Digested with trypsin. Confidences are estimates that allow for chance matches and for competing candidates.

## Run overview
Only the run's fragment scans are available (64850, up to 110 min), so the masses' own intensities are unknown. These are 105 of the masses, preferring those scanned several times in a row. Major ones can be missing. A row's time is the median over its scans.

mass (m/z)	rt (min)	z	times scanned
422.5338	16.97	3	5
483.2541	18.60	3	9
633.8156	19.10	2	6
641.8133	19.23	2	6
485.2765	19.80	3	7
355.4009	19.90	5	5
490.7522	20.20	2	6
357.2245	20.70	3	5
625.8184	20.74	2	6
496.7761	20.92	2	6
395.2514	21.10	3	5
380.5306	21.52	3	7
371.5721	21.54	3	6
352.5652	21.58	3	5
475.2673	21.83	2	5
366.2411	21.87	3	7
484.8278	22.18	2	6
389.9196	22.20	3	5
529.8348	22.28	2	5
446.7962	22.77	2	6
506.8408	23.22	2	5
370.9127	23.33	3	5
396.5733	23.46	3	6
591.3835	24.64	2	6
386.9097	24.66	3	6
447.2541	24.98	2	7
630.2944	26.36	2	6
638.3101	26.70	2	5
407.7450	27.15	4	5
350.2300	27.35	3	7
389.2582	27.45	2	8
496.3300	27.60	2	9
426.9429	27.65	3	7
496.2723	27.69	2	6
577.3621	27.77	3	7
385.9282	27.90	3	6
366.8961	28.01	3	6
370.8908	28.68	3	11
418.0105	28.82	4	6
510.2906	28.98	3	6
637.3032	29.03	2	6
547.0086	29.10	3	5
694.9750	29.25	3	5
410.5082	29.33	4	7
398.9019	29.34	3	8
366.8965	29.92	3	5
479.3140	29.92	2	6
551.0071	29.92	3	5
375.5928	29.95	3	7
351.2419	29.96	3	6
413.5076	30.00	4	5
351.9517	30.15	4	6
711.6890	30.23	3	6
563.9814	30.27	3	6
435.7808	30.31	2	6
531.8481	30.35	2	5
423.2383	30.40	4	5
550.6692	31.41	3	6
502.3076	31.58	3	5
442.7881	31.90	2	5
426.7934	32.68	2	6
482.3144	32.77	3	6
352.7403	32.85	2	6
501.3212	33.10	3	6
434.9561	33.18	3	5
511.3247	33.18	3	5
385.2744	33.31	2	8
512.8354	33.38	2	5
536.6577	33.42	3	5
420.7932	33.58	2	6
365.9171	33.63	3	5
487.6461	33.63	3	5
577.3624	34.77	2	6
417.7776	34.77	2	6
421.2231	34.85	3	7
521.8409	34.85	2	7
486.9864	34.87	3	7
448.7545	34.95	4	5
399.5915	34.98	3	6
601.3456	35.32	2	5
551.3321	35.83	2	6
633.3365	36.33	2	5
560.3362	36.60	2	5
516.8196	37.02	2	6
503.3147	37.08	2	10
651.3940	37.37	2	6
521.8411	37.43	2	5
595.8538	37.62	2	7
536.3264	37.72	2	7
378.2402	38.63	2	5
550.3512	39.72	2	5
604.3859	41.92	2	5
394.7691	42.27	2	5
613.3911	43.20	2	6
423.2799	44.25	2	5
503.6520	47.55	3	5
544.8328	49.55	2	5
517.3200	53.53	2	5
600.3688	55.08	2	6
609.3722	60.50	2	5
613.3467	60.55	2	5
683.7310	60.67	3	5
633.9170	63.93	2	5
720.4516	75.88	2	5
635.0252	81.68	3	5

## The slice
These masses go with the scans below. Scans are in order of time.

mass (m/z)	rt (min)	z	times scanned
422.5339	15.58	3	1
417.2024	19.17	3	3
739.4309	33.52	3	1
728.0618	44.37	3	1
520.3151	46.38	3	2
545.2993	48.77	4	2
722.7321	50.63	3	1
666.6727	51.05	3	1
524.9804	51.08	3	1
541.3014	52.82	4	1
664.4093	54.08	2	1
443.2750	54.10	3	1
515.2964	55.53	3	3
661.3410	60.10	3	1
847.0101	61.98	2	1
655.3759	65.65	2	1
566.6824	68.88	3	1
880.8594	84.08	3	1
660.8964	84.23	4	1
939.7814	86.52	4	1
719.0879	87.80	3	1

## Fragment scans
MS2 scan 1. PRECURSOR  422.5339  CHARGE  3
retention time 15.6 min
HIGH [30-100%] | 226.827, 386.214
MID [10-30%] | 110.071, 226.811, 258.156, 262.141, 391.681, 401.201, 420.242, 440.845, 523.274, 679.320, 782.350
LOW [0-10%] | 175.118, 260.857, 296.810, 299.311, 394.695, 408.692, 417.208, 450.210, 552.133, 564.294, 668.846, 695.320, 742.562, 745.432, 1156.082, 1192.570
Peak identities:
m/z 175.118: y1 +R
m/z 450.210: y3 +QM[+15.9949]
m/z 420.242: b1 +[+304.2071]-D
m/z 564.294: b3 +SG
m/z 679.320: b4 +D
m/z 408.692: b5++ +H
m/z 258.156: y2-CH4SO
m/z 386.214: y3-CH4SO
m/z 523.274: y4-CH4SO
m/z 695.320: y6-CH4SO
m/z 782.350: y7-CH4SO
m/z 401.201: p-CH4SO+++
m/z 110.071: imm H
Call: [+304.2071]-DSGDHQM[+15.9949]R, 99%

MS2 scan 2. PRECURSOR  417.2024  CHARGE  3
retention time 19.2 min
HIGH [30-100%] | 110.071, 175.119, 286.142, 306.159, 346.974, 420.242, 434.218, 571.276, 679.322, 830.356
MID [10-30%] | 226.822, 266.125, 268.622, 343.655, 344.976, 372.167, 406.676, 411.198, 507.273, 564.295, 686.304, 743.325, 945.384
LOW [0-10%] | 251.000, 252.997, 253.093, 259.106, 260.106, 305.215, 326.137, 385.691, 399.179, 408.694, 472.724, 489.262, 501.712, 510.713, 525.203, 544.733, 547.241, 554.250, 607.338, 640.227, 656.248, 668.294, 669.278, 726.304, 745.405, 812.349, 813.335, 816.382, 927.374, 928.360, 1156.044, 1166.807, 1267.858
Compared with scan 1, this peptide measures about 15.99 Da lighter. Shared peaks include scan 1's b1, b3, b4, b5++ and y1. Shifted by that mass: scan 1's y3 to 434.218.
Peak identities:
m/z 175.119: y1 +R
m/z 306.159: y2 +M
m/z 434.218: y3 +Q
m/z 571.276: y4 +H
m/z 286.142: y4++
m/z 686.304: y5 +D
m/z 343.655: y5++
m/z 743.325: y6 +G
m/z 372.167: y6++
m/z 830.356: y7 +S
m/z 420.242: b1 +[+304.2071]-D
m/z 507.273: b2 +S
m/z 564.295: b3 +G
m/z 679.322: b4 +D
m/z 816.382: b5 +H
m/z 408.694: b5++
m/z 472.724: b6++ +Q
m/z 554.250: y4-NH3
m/z 668.294: y5-H2O
m/z 669.278: y5-NH3
m/z 726.304: y6-NH3
m/z 812.349: y7-H2O
m/z 813.335: y7-NH3
m/z 406.676: y7-H2O++
m/z 489.262: b2-H2O
m/z 411.198: p-H2O+++
m/z 253.093: int DH
m/z 260.106: int QM
m/z 266.125: int HQ
m/z 110.071: imm H
m/z 305.215: cleaved tag
Call: [+304.2071]-DSGDHQMR, 99%

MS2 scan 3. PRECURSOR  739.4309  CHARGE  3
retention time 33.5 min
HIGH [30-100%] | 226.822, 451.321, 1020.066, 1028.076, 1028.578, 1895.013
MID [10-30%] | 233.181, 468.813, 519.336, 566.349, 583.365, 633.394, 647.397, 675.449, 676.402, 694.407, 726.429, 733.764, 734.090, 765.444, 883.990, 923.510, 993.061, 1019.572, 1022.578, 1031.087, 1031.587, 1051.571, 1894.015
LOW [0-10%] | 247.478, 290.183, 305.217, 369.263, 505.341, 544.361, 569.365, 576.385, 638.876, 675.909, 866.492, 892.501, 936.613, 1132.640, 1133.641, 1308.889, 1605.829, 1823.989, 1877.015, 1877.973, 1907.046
Peak identities:
m/z 451.321: y1 +K[+304.2071]
m/z 566.349: y2 +D
m/z 694.407: y3 +Q
m/z 765.444: y4 +A
m/z 866.492: y5 +T
m/z 923.510: y6 +G
m/z 1051.571: y7 +Q
m/z 369.263: b1++ +[+304.2071]-K[+304.2071]
m/z 936.613: b3 +AQ
m/z 468.813: b3++
m/z 519.336: b4++ +T
m/z 583.365: b5++ +Q
m/z 647.397: b6++ +Q
m/z 675.909: b7++ +G
m/z 726.429: b8++ +T
m/z 676.402: y3-H2O
m/z 638.876: b6-NH3++
m/z 733.764: p-NH3+++
m/z 305.217: cleaved tag
Call: [+304.2071]-K[+304.2071]AQTQQGTAQDK[+304.2071], 99%

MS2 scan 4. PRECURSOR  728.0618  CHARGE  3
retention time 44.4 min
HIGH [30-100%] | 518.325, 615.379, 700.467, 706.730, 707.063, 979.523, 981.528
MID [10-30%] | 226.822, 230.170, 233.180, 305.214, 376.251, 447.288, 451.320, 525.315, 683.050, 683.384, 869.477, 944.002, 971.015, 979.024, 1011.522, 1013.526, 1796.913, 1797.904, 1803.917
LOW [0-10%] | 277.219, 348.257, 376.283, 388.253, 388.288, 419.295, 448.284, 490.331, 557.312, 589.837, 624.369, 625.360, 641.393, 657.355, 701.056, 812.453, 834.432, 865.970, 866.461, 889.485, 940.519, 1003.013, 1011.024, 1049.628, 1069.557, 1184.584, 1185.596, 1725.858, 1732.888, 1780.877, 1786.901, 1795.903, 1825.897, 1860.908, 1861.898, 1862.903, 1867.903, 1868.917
Peak identities:
m/z 451.320: y1 +K[+304.2071]
m/z 641.393: y2 +W[+3.9949]
m/z 812.453: y4 +GN
m/z 869.477: y5 +G
m/z 940.519: y6 +A
m/z 1069.557: y7 +E
m/z 1184.584: y8 +D
m/z 865.970: y10++ +NK[+304.2071]
m/z 557.312: b4++
m/z 657.355: b6++ +EA
m/z 624.369: y2-NH3
m/z 1049.628: b4-CH4SO
m/z 706.730: p-CH4SO+++
m/z 305.214: cleaved tag
m/z 707.063: p-CH4SO+++ 13C
m/z 1185.596: y8 13C
Call: [+304.2071]-M[+15.9949]NK[+304.2071]DEAGGNW[+3.9949]K[+304.2071], 40% or another sequence or form, 60%

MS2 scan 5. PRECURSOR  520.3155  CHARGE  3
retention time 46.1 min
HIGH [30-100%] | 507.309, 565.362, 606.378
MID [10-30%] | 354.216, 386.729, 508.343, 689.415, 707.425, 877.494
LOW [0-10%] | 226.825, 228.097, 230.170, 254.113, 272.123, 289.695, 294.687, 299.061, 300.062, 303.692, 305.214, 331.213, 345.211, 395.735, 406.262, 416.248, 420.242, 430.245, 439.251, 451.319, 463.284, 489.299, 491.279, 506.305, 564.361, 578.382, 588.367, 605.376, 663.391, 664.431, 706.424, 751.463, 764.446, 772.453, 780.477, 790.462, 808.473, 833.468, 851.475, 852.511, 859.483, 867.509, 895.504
Peak identities:
m/z 451.319: y1 +K[+304.2071]
m/z 508.343: y2 +G
m/z 565.362: y3 +G
m/z 664.431: y4 +V
m/z 751.463: y5 +S
m/z 852.511: y6 +T
m/z 406.262: b1 +[+304.2071]-T
m/z 507.309: b2 +T
m/z 606.378: b3 +V
m/z 707.425: b4 +T
m/z 808.473: b5 +T
m/z 895.504: b6 +S
m/z 489.299: b2-H2O
m/z 588.367: b3-H2O
m/z 689.415: b4-H2O
m/z 790.462: b5-H2O
m/z 877.494: b6-H2O
m/z 578.382: a3
m/z 780.477: a5
m/z 867.509: a6
m/z 305.214: cleaved tag
Call: [+304.2071]-TTVTTSVGGK[+304.2071], 99%

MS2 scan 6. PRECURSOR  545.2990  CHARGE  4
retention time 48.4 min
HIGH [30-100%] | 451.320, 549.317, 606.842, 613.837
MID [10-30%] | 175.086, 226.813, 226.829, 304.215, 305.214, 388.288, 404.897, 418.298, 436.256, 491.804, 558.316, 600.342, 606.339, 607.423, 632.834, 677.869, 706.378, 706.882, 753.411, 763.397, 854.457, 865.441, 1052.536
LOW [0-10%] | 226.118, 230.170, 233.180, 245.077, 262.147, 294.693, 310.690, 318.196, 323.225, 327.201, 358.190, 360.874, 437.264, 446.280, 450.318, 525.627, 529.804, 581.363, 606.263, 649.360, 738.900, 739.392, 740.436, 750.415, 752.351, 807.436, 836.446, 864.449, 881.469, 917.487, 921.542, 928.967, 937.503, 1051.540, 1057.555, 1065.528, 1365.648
Peak identities:
m/z 451.320: y1 +K[+304.2071]
m/z 327.201: y2++ +W[+15.9949]
m/z 881.469: y5 +GGN
m/z 436.256: b1 +[+304.2071]-M
m/z 491.804: b3++ +NK[+304.2071]
m/z 549.317: b4++ +D
m/z 613.837: b5++ +E
m/z 649.360: b6++ +A
m/z 677.869: b7++ +G
m/z 706.378: b8++ +G
m/z 763.397: b9++ +N
m/z 864.449: b10++ +W[+15.9949]
m/z 750.415: y3-NH3
m/z 807.436: y4-NH3
m/z 305.214: cleaved tag
m/z 706.882: b8++ 13C
Call: [+304.2071]-MNK[+304.2071]DEAGGNW[+15.9949]K[+304.2071], 90%

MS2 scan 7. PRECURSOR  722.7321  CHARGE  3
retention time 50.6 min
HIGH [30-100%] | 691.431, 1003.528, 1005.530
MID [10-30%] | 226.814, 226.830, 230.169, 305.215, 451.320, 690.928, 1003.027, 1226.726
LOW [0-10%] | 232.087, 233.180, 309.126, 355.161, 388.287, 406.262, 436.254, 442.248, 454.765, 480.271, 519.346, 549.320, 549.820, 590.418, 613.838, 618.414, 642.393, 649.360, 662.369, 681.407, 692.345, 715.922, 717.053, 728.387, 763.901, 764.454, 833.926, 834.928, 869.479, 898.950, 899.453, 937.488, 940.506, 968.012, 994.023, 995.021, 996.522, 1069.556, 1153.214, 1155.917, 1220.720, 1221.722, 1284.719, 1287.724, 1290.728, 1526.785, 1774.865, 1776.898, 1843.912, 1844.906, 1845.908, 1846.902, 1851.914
Peak identities:
m/z 451.320: y1 +K[+304.2071]
m/z 869.479: y5
m/z 940.506: y6 +A
m/z 1069.556: y7 +E
m/z 436.254: b1 +[+304.2071]-M
m/z 549.320: b4++ +NK[+304.2071]D
m/z 613.838: b5++ +E
m/z 649.360: b6++ +A
m/z 717.053: p-NH3+++
m/z 305.215: cleaved tag
Call: [+304.2071]-MNK[+304.2071]DEAGGNW[+3.9949]K[+304.2071], 35% or another sequence or form, 65%

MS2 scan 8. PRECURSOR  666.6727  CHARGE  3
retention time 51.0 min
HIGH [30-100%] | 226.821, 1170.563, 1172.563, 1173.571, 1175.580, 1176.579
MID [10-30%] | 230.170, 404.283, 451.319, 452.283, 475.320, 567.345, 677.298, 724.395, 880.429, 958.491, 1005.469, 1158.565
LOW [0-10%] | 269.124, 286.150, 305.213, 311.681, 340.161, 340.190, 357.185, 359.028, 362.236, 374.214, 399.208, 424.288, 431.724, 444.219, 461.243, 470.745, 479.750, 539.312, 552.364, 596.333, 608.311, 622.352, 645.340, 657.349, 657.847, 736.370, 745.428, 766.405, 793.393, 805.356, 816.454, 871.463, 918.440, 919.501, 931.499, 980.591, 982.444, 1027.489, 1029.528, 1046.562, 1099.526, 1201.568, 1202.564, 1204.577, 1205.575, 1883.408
Peak identities:
m/z 399.208: y3 +SHR
m/z 677.298: y5 +YD
m/z 805.356: y6 +Q
m/z 918.440: y7 +I
m/z 1005.469: y8 +S
m/z 362.236: b1 +[+304.2071]-G
m/z 475.320: b2 +I
m/z 622.352: b3 +M[+15.9949]
m/z 766.405: b5 +GS
m/z 816.454: b6-CH4SO
m/z 645.340: p-CH4SO+++
m/z 305.213: cleaved tag
Call: [+304.2071]-GIM[+15.9949]GSNISIQYDSHR, 90%
Likely also present: [+304.2071]-FSGQFSAQR, charge 2, m/z 666.35; its peaks: y3 374.214, y4 461.243, b2 539.312, b3 596.333, y5 608.311, b4 724.395, y6 736.370, y7 793.393, b5 871.463, y8 880.429, b6 958.491, b7 1029.528

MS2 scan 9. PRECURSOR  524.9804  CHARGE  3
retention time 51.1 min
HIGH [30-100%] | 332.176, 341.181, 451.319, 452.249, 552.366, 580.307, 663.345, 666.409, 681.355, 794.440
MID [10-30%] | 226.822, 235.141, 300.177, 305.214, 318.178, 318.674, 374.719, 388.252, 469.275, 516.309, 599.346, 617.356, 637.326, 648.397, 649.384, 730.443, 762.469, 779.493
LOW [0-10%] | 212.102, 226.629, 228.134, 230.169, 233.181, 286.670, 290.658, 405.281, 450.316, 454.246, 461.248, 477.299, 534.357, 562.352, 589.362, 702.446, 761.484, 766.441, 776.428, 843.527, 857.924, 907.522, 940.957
Peak identities:
m/z 451.319: y1 +K[+304.2071]
m/z 552.366: y2 +T
m/z 666.409: y3 +N
m/z 779.493: y4 +I
m/z 452.249: b1 +[+304.2071]-M[+15.9949]
m/z 580.307: b2 +Q
m/z 681.355: b3 +T
m/z 794.440: b4 +I
m/z 907.522: b5 +I
m/z 534.357: y2-H2O
m/z 648.397: y3-H2O
m/z 649.384: y3-NH3
m/z 761.484: y4-H2O
m/z 762.469: y4-NH3
m/z 516.309: b2-CH4SO
m/z 617.356: b3-CH4SO
m/z 663.345: b3-H2O
m/z 730.443: b4-CH4SO
m/z 776.428: b4-H2O
m/z 843.527: b5-CH4SO
m/z 766.441: a4
m/z 228.134: int IN
m/z 305.214: cleaved tag
Call: [+304.2071]-M[+15.9949]QTIINTK[+304.2071], 99%

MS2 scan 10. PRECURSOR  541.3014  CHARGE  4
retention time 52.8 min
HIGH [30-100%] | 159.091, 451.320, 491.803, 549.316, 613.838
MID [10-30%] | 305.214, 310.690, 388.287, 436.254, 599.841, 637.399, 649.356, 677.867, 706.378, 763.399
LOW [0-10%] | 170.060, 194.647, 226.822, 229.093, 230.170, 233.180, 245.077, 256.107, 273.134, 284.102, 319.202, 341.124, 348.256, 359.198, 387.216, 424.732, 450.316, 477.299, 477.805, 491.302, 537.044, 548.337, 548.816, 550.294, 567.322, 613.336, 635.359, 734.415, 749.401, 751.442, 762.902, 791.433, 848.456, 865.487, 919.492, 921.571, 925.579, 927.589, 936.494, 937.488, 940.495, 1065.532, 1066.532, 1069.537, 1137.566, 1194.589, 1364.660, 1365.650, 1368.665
Compared with scan 6, the neutral mass is about 15.99 Da lighter. Shared peaks include that scan's b3++, b4++, b5++, b6++, b7++, b8++, b9++ and y1. Shifted by that mass, divided by the ion's charge: that scan's y2++ to 319.202, y5 to 865.487.
Peak identities:
m/z 451.320: y1 +K[+304.2071]
m/z 637.399: y2 +W
m/z 319.202: y2++
m/z 751.442: y3 +N
m/z 865.487: y5 +GG
m/z 436.254: b1 +[+304.2071]-M
m/z 550.294: b2 +N
m/z 491.803: b3++ +K[+304.2071]
m/z 549.316: b4++ +D
m/z 613.838: b5++ +E
m/z 649.356: b6++ +A
m/z 677.867: b7++ +G
m/z 706.378: b8++ +G
m/z 763.399: b9++ +N
m/z 310.690: y2-NH3++
m/z 734.415: y3-NH3
m/z 791.433: y4-NH3
m/z 848.456: y5-NH3
m/z 424.732: y5-NH3++
m/z 919.492: y6-NH3
m/z 537.044: p-NH3++++
m/z 229.093: int GGN
m/z 245.077: int DE
m/z 548.337: int K[+304.2071]D
m/z 159.091: imm W
m/z 305.214: cleaved tag
Call: [+304.2071]-MNK[+304.2071]DEAGGNWK[+304.2071], 99%

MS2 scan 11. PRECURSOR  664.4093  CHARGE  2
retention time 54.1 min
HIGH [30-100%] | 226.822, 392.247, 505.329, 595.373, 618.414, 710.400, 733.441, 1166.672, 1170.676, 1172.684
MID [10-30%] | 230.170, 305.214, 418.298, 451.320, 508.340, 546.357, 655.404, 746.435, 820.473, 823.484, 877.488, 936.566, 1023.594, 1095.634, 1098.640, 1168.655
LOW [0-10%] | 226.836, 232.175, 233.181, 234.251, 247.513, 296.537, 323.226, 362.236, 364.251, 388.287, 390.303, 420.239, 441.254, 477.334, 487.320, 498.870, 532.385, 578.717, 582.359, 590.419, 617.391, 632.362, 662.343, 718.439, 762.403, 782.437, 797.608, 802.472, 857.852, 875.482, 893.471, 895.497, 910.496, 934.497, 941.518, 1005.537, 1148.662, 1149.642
Peak identities:
m/z 451.320: y1 +K[+304.2071]
m/z 508.340: y2 +G
m/z 595.373: y3 +S
m/z 710.400: y4 +D
m/z 823.484: y5 +I
m/z 936.566: y6 +L
m/z 392.247: b1 +[+304.2071]-S
m/z 505.329: b2 +L
m/z 618.414: b3 +I
m/z 733.441: b4 +D
m/z 820.473: b5 +S
m/z 877.488: b6 +G
m/z 487.320: b2-H2O
m/z 364.251: a1
m/z 477.334: a2
m/z 590.419: a3
m/z 655.404: p-H2O++
m/z 305.214: cleaved tag
Call: [+304.2071]-SLIDSGK[+304.2071], 98%

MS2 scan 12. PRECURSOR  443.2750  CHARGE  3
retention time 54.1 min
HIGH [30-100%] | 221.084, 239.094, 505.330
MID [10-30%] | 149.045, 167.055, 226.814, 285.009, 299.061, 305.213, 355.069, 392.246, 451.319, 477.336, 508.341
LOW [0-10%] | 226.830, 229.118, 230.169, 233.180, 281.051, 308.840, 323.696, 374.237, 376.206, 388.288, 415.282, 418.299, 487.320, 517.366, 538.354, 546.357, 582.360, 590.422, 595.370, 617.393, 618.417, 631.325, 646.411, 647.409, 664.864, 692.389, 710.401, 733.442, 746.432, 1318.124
The same neutral mass as scan 11, in a different charge state and at about the same time. Recurring here: that scan's b1, b2, b3, b4, y1, y2, y3 and y4.
Peak identities:
m/z 451.319: y1 +K[+304.2071]
m/z 508.341: y2 +G
m/z 595.370: y3 +S
m/z 710.401: y4 +D
m/z 392.246: b1 +[+304.2071]-S
m/z 505.330: b2 +L
m/z 618.417: b3 +I
m/z 733.442: b4 +D
m/z 692.389: y4-H2O
m/z 487.320: b2-H2O
m/z 477.336: a2
m/z 590.422: a3
m/z 305.213: cleaved tag
Call: [+304.2071]-SLIDSGK[+304.2071], 98%

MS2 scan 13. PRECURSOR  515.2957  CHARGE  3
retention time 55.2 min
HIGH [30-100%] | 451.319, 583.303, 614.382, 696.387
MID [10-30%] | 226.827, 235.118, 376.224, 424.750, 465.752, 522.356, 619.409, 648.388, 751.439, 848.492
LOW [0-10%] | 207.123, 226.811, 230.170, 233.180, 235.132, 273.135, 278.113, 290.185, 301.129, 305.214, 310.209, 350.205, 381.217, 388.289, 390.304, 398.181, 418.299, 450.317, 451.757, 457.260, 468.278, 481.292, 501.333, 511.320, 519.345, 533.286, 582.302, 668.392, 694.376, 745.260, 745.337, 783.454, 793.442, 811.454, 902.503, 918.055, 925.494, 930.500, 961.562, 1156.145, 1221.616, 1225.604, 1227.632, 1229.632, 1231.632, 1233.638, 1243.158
Peak identities:
m/z 451.319: y1 +K[+304.2071]
m/z 614.382: y2 +Y
m/z 751.439: y3 +H
m/z 376.224: y3++
m/z 848.492: y4 +P
m/z 424.750: y4++
m/z 481.292: y5++ +L
m/z 468.278: b1 +[+304.2071]-Y
m/z 583.303: b2 +D
m/z 696.387: b3 +L
m/z 793.442: b4 +P
m/z 930.500: b5 +H
m/z 465.752: b5++
m/z 668.392: a3
m/z 902.503: a5
m/z 207.123: int PH-CO
m/z 235.118: int PH
m/z 273.135: int HY-CO
m/z 301.129: int HY
m/z 398.181: int PHY
m/z 305.214: cleaved tag
Call: [+304.2071]-YDLPHYK[+304.2071], 99%

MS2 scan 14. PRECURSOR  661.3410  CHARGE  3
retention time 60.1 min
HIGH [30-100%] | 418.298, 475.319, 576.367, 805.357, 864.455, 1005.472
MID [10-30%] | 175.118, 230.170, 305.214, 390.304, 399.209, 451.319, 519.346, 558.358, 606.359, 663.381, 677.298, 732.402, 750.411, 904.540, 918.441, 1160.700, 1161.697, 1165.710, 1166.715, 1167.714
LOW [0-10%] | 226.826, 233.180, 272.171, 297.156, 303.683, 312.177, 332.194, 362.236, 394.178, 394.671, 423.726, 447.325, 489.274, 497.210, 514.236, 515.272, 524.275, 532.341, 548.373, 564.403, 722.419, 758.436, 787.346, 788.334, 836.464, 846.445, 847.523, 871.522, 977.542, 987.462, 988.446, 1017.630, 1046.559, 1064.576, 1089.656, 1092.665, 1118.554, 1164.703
Compared with scan 8, this peptide measures about 16.00 Da lighter. Shared peaks include scan 8's b1, b2, y3, y5, y6, y7 and y8. Moved by the same mass: that scan's b3 to 606.359, b5 to 750.411.
Peak identities:
m/z 175.118: y1 +R
m/z 312.177: y2 +H
m/z 399.209: y3 +S
m/z 514.236: y4 +D
m/z 677.298: y5 +Y
m/z 805.357: y6 +Q
m/z 918.441: y7 +I
m/z 1005.472: y8 +S
m/z 1118.554: y9 +I
m/z 362.236: b1 +[+304.2071]-G
m/z 475.319: b2 +I
m/z 606.359: b3 +M
m/z 663.381: b4 +G
m/z 750.411: b5 +S
m/z 864.455: b6 +N
m/z 977.542: b7 +I
m/z 1064.576: b8 +S
m/z 497.210: y4-NH3
m/z 787.346: y6-H2O
m/z 788.334: y6-NH3
m/z 394.178: y6-H2O++
m/z 394.671: y6-NH3++
m/z 987.462: y8-H2O
m/z 988.446: y8-NH3
m/z 732.402: b5-H2O
m/z 846.445: b6-H2O
m/z 1046.559: b8-H2O
m/z 447.325: a2
m/z 722.419: a5
m/z 836.464: a6
m/z 305.214: cleaved tag
Call: [+304.2071]-GIMGSNISIQYDSHR, 99%

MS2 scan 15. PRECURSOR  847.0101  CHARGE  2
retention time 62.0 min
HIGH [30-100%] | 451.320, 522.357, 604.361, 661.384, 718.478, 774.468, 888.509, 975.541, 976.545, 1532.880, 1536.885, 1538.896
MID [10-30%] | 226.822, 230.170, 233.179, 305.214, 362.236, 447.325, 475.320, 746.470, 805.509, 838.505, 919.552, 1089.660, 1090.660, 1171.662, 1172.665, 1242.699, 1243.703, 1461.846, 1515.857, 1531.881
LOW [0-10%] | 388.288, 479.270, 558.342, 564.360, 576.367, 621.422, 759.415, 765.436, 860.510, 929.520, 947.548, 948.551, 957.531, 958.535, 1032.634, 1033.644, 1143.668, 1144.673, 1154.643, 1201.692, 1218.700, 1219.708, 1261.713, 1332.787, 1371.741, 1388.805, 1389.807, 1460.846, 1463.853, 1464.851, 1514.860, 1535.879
Peak identities:
m/z 451.320: y1 +K[+304.2071]
m/z 522.357: y2 +A
m/z 621.422: y3 +V
m/z 718.478: y4 +P
m/z 805.509: y5 +S
m/z 919.552: y6 +N
m/z 1032.634: y7 +I
m/z 1089.660: y8 +G
m/z 1218.700: y9 +E
m/z 362.236: b1 +[+304.2071]-G
m/z 475.320: b2 +L
m/z 604.361: b3 +E
m/z 661.384: b4 +G
m/z 774.468: b5 +I
m/z 888.509: b6 +N
m/z 975.541: b7 +S
m/z 1171.662: b9 +PV
m/z 1242.699: b10 +A
m/z 957.531: b7-H2O
m/z 1154.643: b9-NH3
m/z 447.325: a2
m/z 576.367: a3
m/z 746.470: a5
m/z 860.510: a6
m/z 947.548: a7
m/z 1143.668: a9
m/z 305.214: cleaved tag
m/z 948.551: a7 13C
m/z 958.535: b7-H2O 13C
m/z 976.545: b7 13C
Call: [+304.2071]-GLEGINSPVAK[+304.2071], 99%

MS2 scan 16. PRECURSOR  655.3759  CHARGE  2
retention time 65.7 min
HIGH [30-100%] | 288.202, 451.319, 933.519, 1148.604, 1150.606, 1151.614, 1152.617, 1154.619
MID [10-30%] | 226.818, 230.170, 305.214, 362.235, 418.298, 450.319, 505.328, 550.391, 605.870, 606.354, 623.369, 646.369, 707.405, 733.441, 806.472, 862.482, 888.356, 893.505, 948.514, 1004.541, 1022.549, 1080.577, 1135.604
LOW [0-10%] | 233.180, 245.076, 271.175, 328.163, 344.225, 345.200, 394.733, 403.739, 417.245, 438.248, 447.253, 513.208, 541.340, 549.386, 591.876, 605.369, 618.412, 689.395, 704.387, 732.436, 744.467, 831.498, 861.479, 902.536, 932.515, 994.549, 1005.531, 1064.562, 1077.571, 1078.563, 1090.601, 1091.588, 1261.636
Peak identities:
m/z 288.202: y2 +LR
m/z 417.245: y3 +E
m/z 704.387: y6 +TVS
m/z 948.514: y8 +PF
m/z 362.235: b1 +[+304.2071]-G
m/z 606.354: b3 +PF
m/z 707.405: b4 +T
m/z 806.472: b5 +V
m/z 893.505: b6 +S
m/z 1022.549: b7 +E
m/z 271.175: y2-NH3
m/z 689.395: b4-H2O
m/z 1004.541: b7-H2O
m/z 994.549: a7
m/z 646.369: p-H2O++
m/z 305.214: cleaved tag
Call: [+304.2071]-GPFTVSELR, 99%

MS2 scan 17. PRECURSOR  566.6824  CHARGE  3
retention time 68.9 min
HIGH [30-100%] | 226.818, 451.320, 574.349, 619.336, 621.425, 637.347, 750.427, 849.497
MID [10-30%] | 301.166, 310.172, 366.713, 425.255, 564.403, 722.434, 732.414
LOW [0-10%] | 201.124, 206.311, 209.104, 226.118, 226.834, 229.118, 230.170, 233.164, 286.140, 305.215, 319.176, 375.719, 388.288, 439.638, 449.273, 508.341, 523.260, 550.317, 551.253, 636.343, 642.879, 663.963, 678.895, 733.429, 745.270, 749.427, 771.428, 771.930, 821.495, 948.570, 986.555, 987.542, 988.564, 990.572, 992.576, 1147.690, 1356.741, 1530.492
Peak identities:
m/z 451.320: y1 +K[+304.2071]
m/z 564.403: y2 +L
m/z 621.425: y3 +G
m/z 449.273: b2 +[+304.2071]-GS
m/z 550.317: b3 +T
m/z 637.347: b4 +S
m/z 750.427: b5 +L
m/z 849.497: b6 +V
m/z 948.570: b7 +V
m/z 619.336: b4-H2O
m/z 732.414: b5-H2O
m/z 722.434: a5
m/z 201.124: int SL
m/z 229.118: int VE
m/z 286.140: int VEG
m/z 305.215: cleaved tag
Call: [+304.2071]-GSTSLVVEGLK[+304.2071], 99%

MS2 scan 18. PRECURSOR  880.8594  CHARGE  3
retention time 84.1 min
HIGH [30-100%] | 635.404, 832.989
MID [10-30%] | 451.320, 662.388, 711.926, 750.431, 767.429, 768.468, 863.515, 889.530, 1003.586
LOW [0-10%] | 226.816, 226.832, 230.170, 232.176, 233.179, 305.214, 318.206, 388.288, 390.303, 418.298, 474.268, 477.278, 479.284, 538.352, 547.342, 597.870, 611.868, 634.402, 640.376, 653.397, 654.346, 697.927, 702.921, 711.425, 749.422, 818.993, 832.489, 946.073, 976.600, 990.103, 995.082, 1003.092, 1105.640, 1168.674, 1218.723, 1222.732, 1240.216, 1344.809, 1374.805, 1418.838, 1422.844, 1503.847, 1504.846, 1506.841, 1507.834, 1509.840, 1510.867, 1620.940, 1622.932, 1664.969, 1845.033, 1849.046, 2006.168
Peak identities:
m/z 451.320: y1 +K[+304.2071]
m/z 538.352: y2 +S
m/z 635.404: y3 +P
m/z 318.206: y3++
m/z 750.431: y4 +D
m/z 863.515: y5 +I
m/z 976.600: y6 +I
m/z 1105.640: y7 +E
m/z 1218.723: y8 +L
m/z 1418.838: y10 +TV
m/z 990.103: y12++ +K[+304.2071]Q
m/z 418.298: b1 +[+304.2071]-L
m/z 547.342: b2 +E
m/z 1222.732: b5 +DK[+304.2071]Q
m/z 611.868: b5++
m/z 662.388: b6++ +T
m/z 1422.844: b7 +V
m/z 711.926: b7++
m/z 768.468: b8++ +L
m/z 1664.969: b9 +E
m/z 832.989: b9++
m/z 889.530: b10++ +I
m/z 946.073: b11++ +I
m/z 2006.168: b12 +D
m/z 1003.586: b12++
m/z 702.921: b7-H2O++
m/z 995.082: b12-NH3++
m/z 390.303: a1
m/z 305.214: cleaved tag
Call: [+304.2071]-LEDK[+304.2071]QTVLEIIDPSK[+304.2071], 99%

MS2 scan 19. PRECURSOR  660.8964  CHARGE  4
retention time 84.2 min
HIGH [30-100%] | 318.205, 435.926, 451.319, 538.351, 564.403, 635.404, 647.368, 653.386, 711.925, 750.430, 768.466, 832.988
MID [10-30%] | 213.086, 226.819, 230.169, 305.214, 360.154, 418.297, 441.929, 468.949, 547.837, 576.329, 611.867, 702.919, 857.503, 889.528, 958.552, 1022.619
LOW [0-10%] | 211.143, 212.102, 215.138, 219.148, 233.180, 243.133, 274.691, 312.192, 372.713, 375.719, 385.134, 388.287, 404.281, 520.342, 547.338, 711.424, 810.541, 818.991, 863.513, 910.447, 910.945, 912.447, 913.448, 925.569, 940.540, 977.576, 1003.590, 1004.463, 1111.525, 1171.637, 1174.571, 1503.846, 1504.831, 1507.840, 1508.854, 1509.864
The same neutral mass as scan 18, in a different charge state and at about the same time. Shared peaks include scan 18's b10++, b12++, y1, y2, y3, y3++, y4 and y5.
Peak identities:
m/z 451.319: y1 +K[+304.2071]
m/z 538.351: y2 +S
m/z 635.404: y3 +P
m/z 318.205: y3++
m/z 750.430: y4 +D
m/z 375.719: y4++
m/z 863.513: y5 +I
m/z 418.297: b1 +[+304.2071]-L
m/z 547.338: b2 +E
m/z 547.837: b4++ +DK[+304.2071]
m/z 611.867: b5++ +Q
m/z 711.925: b7++ +TV
m/z 768.466: b8++ +L
m/z 832.988: b9++ +E
m/z 889.528: b10++ +I
m/z 1003.590: b12++ +ID
m/z 520.342: y2-H2O
m/z 653.386: b6-H2O++
m/z 702.919: b7-H2O++
m/z 213.086: int DP
m/z 215.138: int LE-CO
m/z 243.133: int LE
m/z 305.214: cleaved tag
Call: [+304.2071]-LEDK[+304.2071]QTVLEIIDPSK[+304.2071], 99%
Likely also present: [+304.2071]-VGDAPITPDFVLK[+304.2071], charge 3, m/z 660.73; its peaks: y2 564.403, b3 576.329, b4 647.368, y4 810.541, b6 857.503, y5 925.569, b7 958.552, y6 1022.619

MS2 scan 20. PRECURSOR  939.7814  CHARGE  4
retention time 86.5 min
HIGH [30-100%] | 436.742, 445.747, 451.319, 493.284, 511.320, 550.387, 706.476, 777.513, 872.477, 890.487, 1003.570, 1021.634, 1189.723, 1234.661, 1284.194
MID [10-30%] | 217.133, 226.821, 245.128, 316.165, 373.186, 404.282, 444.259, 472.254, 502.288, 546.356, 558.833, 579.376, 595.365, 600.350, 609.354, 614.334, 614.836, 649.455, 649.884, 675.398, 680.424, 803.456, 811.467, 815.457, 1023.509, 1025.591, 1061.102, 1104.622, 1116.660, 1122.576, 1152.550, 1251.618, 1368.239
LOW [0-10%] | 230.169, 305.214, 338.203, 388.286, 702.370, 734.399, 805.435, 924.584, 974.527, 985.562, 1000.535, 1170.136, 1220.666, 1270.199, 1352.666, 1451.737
Peak identities:
m/z 451.319: y1 +K[+304.2071]
m/z 550.387: y2 +V
m/z 649.455: y3 +V
m/z 706.476: y4 +G
m/z 777.513: y5 +A
m/z 924.584: y6 +F
m/z 1021.634: y7 +P
m/z 511.320: y7++
m/z 1189.723: y9 +PA
m/z 595.365: y9++
m/z 1220.666: y18++
m/z 1270.199: y19++ +V
m/z 404.282: b1 +[+304.2071]-V
m/z 546.356: b3 +AA
m/z 675.398: b4 +E
m/z 803.456: b5 +Q
m/z 890.487: b6 +S
m/z 1003.570: b7 +L
m/z 1116.660: b8 +I
m/z 1025.591: b14++
m/z 1061.102: b15++ +A
m/z 1104.622: b16++ +S
m/z 1170.136: b17++ +M
m/z 1234.661: b18++ +E
m/z 1284.194: b19++ +V
m/z 1368.239: b21++ +PA
m/z 872.477: b6-H2O
m/z 985.562: b7-H2O
m/z 217.133: int PF-CO
m/z 245.128: int PF
m/z 316.165: int APF
m/z 373.186: int PFAG
m/z 472.254: int PFAGV
m/z 734.399: int EGDK[+304.2071]
m/z 305.214: cleaved tag
Call: [+304.2071]-VAAEQSLITVEGDK[+304.2071]ASMEVPAPFAGVVK[+304.2071], 99%

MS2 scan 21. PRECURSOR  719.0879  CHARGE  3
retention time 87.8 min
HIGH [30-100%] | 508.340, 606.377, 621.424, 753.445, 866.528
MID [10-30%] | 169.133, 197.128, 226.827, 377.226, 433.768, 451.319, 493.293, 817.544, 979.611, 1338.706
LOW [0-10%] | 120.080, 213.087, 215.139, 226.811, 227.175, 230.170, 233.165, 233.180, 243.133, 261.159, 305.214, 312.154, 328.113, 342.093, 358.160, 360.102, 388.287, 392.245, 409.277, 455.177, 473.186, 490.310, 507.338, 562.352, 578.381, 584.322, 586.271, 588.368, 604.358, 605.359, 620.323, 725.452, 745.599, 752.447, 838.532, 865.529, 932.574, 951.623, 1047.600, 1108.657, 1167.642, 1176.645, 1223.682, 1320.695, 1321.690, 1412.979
Peak identities:
m/z 451.319: y1 +K[+304.2071]
m/z 508.340: y2 +G
m/z 621.424: y3 +I
m/z 817.544: y5 +PV
m/z 409.277: y5++
m/z 932.574: y6 +D
m/z 1047.600: y7 +D
m/z 1176.645: y8 +E
m/z 392.245: b1 +[+304.2071]-S
m/z 493.293: b2 +T
m/z 606.377: b3 +I
m/z 753.445: b4 +F
m/z 866.528: b5 +L
m/z 979.611: b6 +L
m/z 1108.657: b7 +E
m/z 1223.682: b8 +D
m/z 1338.706: b9 +D
m/z 588.368: b3-H2O
m/z 1320.695: b9-H2O
m/z 578.381: a3
m/z 725.452: a4
m/z 838.532: a5
m/z 951.623: a6
m/z 169.133: int PV-CO
m/z 197.128: int PV
m/z 213.087: int DP
m/z 215.139: int TI
m/z 227.175: int LL
m/z 233.165: int IF-CO
m/z 243.133: int LE
m/z 261.159: int IF
m/z 312.154: int DPV
m/z 328.113: int DDP
m/z 342.093: int EDD-H2O
m/z 358.160: int LED
m/z 360.102: int EDD
m/z 473.186: int LEDD
m/z 120.080: imm F
m/z 305.214: cleaved tag
m/z 1321.690: b9-H2O 13C
Call: [+304.2071]-STIFLLEDDPVIGK[+304.2071], 99%

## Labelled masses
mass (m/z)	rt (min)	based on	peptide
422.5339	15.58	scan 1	[+304.2071]-DSGDHQM[+15.9949]R
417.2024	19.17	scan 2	[+304.2071]-DSGDHQMR
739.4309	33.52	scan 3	[+304.2071]-K[+304.2071]AQTQQGTAQDK[+304.2071]
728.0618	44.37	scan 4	[+304.2071]-M[+15.9949]NK[+304.2071]DEAGGNW[+3.9949]K[+304.2071] (only a guess)
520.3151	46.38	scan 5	[+304.2071]-TTVTTSVGGK[+304.2071]
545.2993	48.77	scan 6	[+304.2071]-MNK[+304.2071]DEAGGNW[+15.9949]K[+304.2071]
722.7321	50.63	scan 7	[+304.2071]-MNK[+304.2071]DEAGGNW[+3.9949]K[+304.2071] (only a guess)
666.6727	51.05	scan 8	[+304.2071]-GIM[+15.9949]GSNISIQYDSHR
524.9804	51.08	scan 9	[+304.2071]-M[+15.9949]QTIINTK[+304.2071]
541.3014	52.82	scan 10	[+304.2071]-MNK[+304.2071]DEAGGNWK[+304.2071]
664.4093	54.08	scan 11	[+304.2071]-SLIDSGK[+304.2071]
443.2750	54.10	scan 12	[+304.2071]-SLIDSGK[+304.2071]
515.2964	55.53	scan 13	[+304.2071]-YDLPHYK[+304.2071]
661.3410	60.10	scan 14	[+304.2071]-GIMGSNISIQYDSHR
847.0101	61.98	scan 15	[+304.2071]-GLEGINSPVAK[+304.2071]
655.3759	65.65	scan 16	[+304.2071]-GPFTVSELR
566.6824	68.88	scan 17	[+304.2071]-GSTSLVVEGLK[+304.2071]
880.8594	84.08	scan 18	[+304.2071]-LEDK[+304.2071]QTVLEIIDPSK[+304.2071]
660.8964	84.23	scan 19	[+304.2071]-LEDK[+304.2071]QTVLEIIDPSK[+304.2071]
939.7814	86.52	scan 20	[+304.2071]-VAAEQSLITVEGDK[+304.2071]ASMEVPAPFAGVVK[+304.2071]
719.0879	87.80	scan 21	[+304.2071]-STIFLLEDDPVIGK[+304.2071]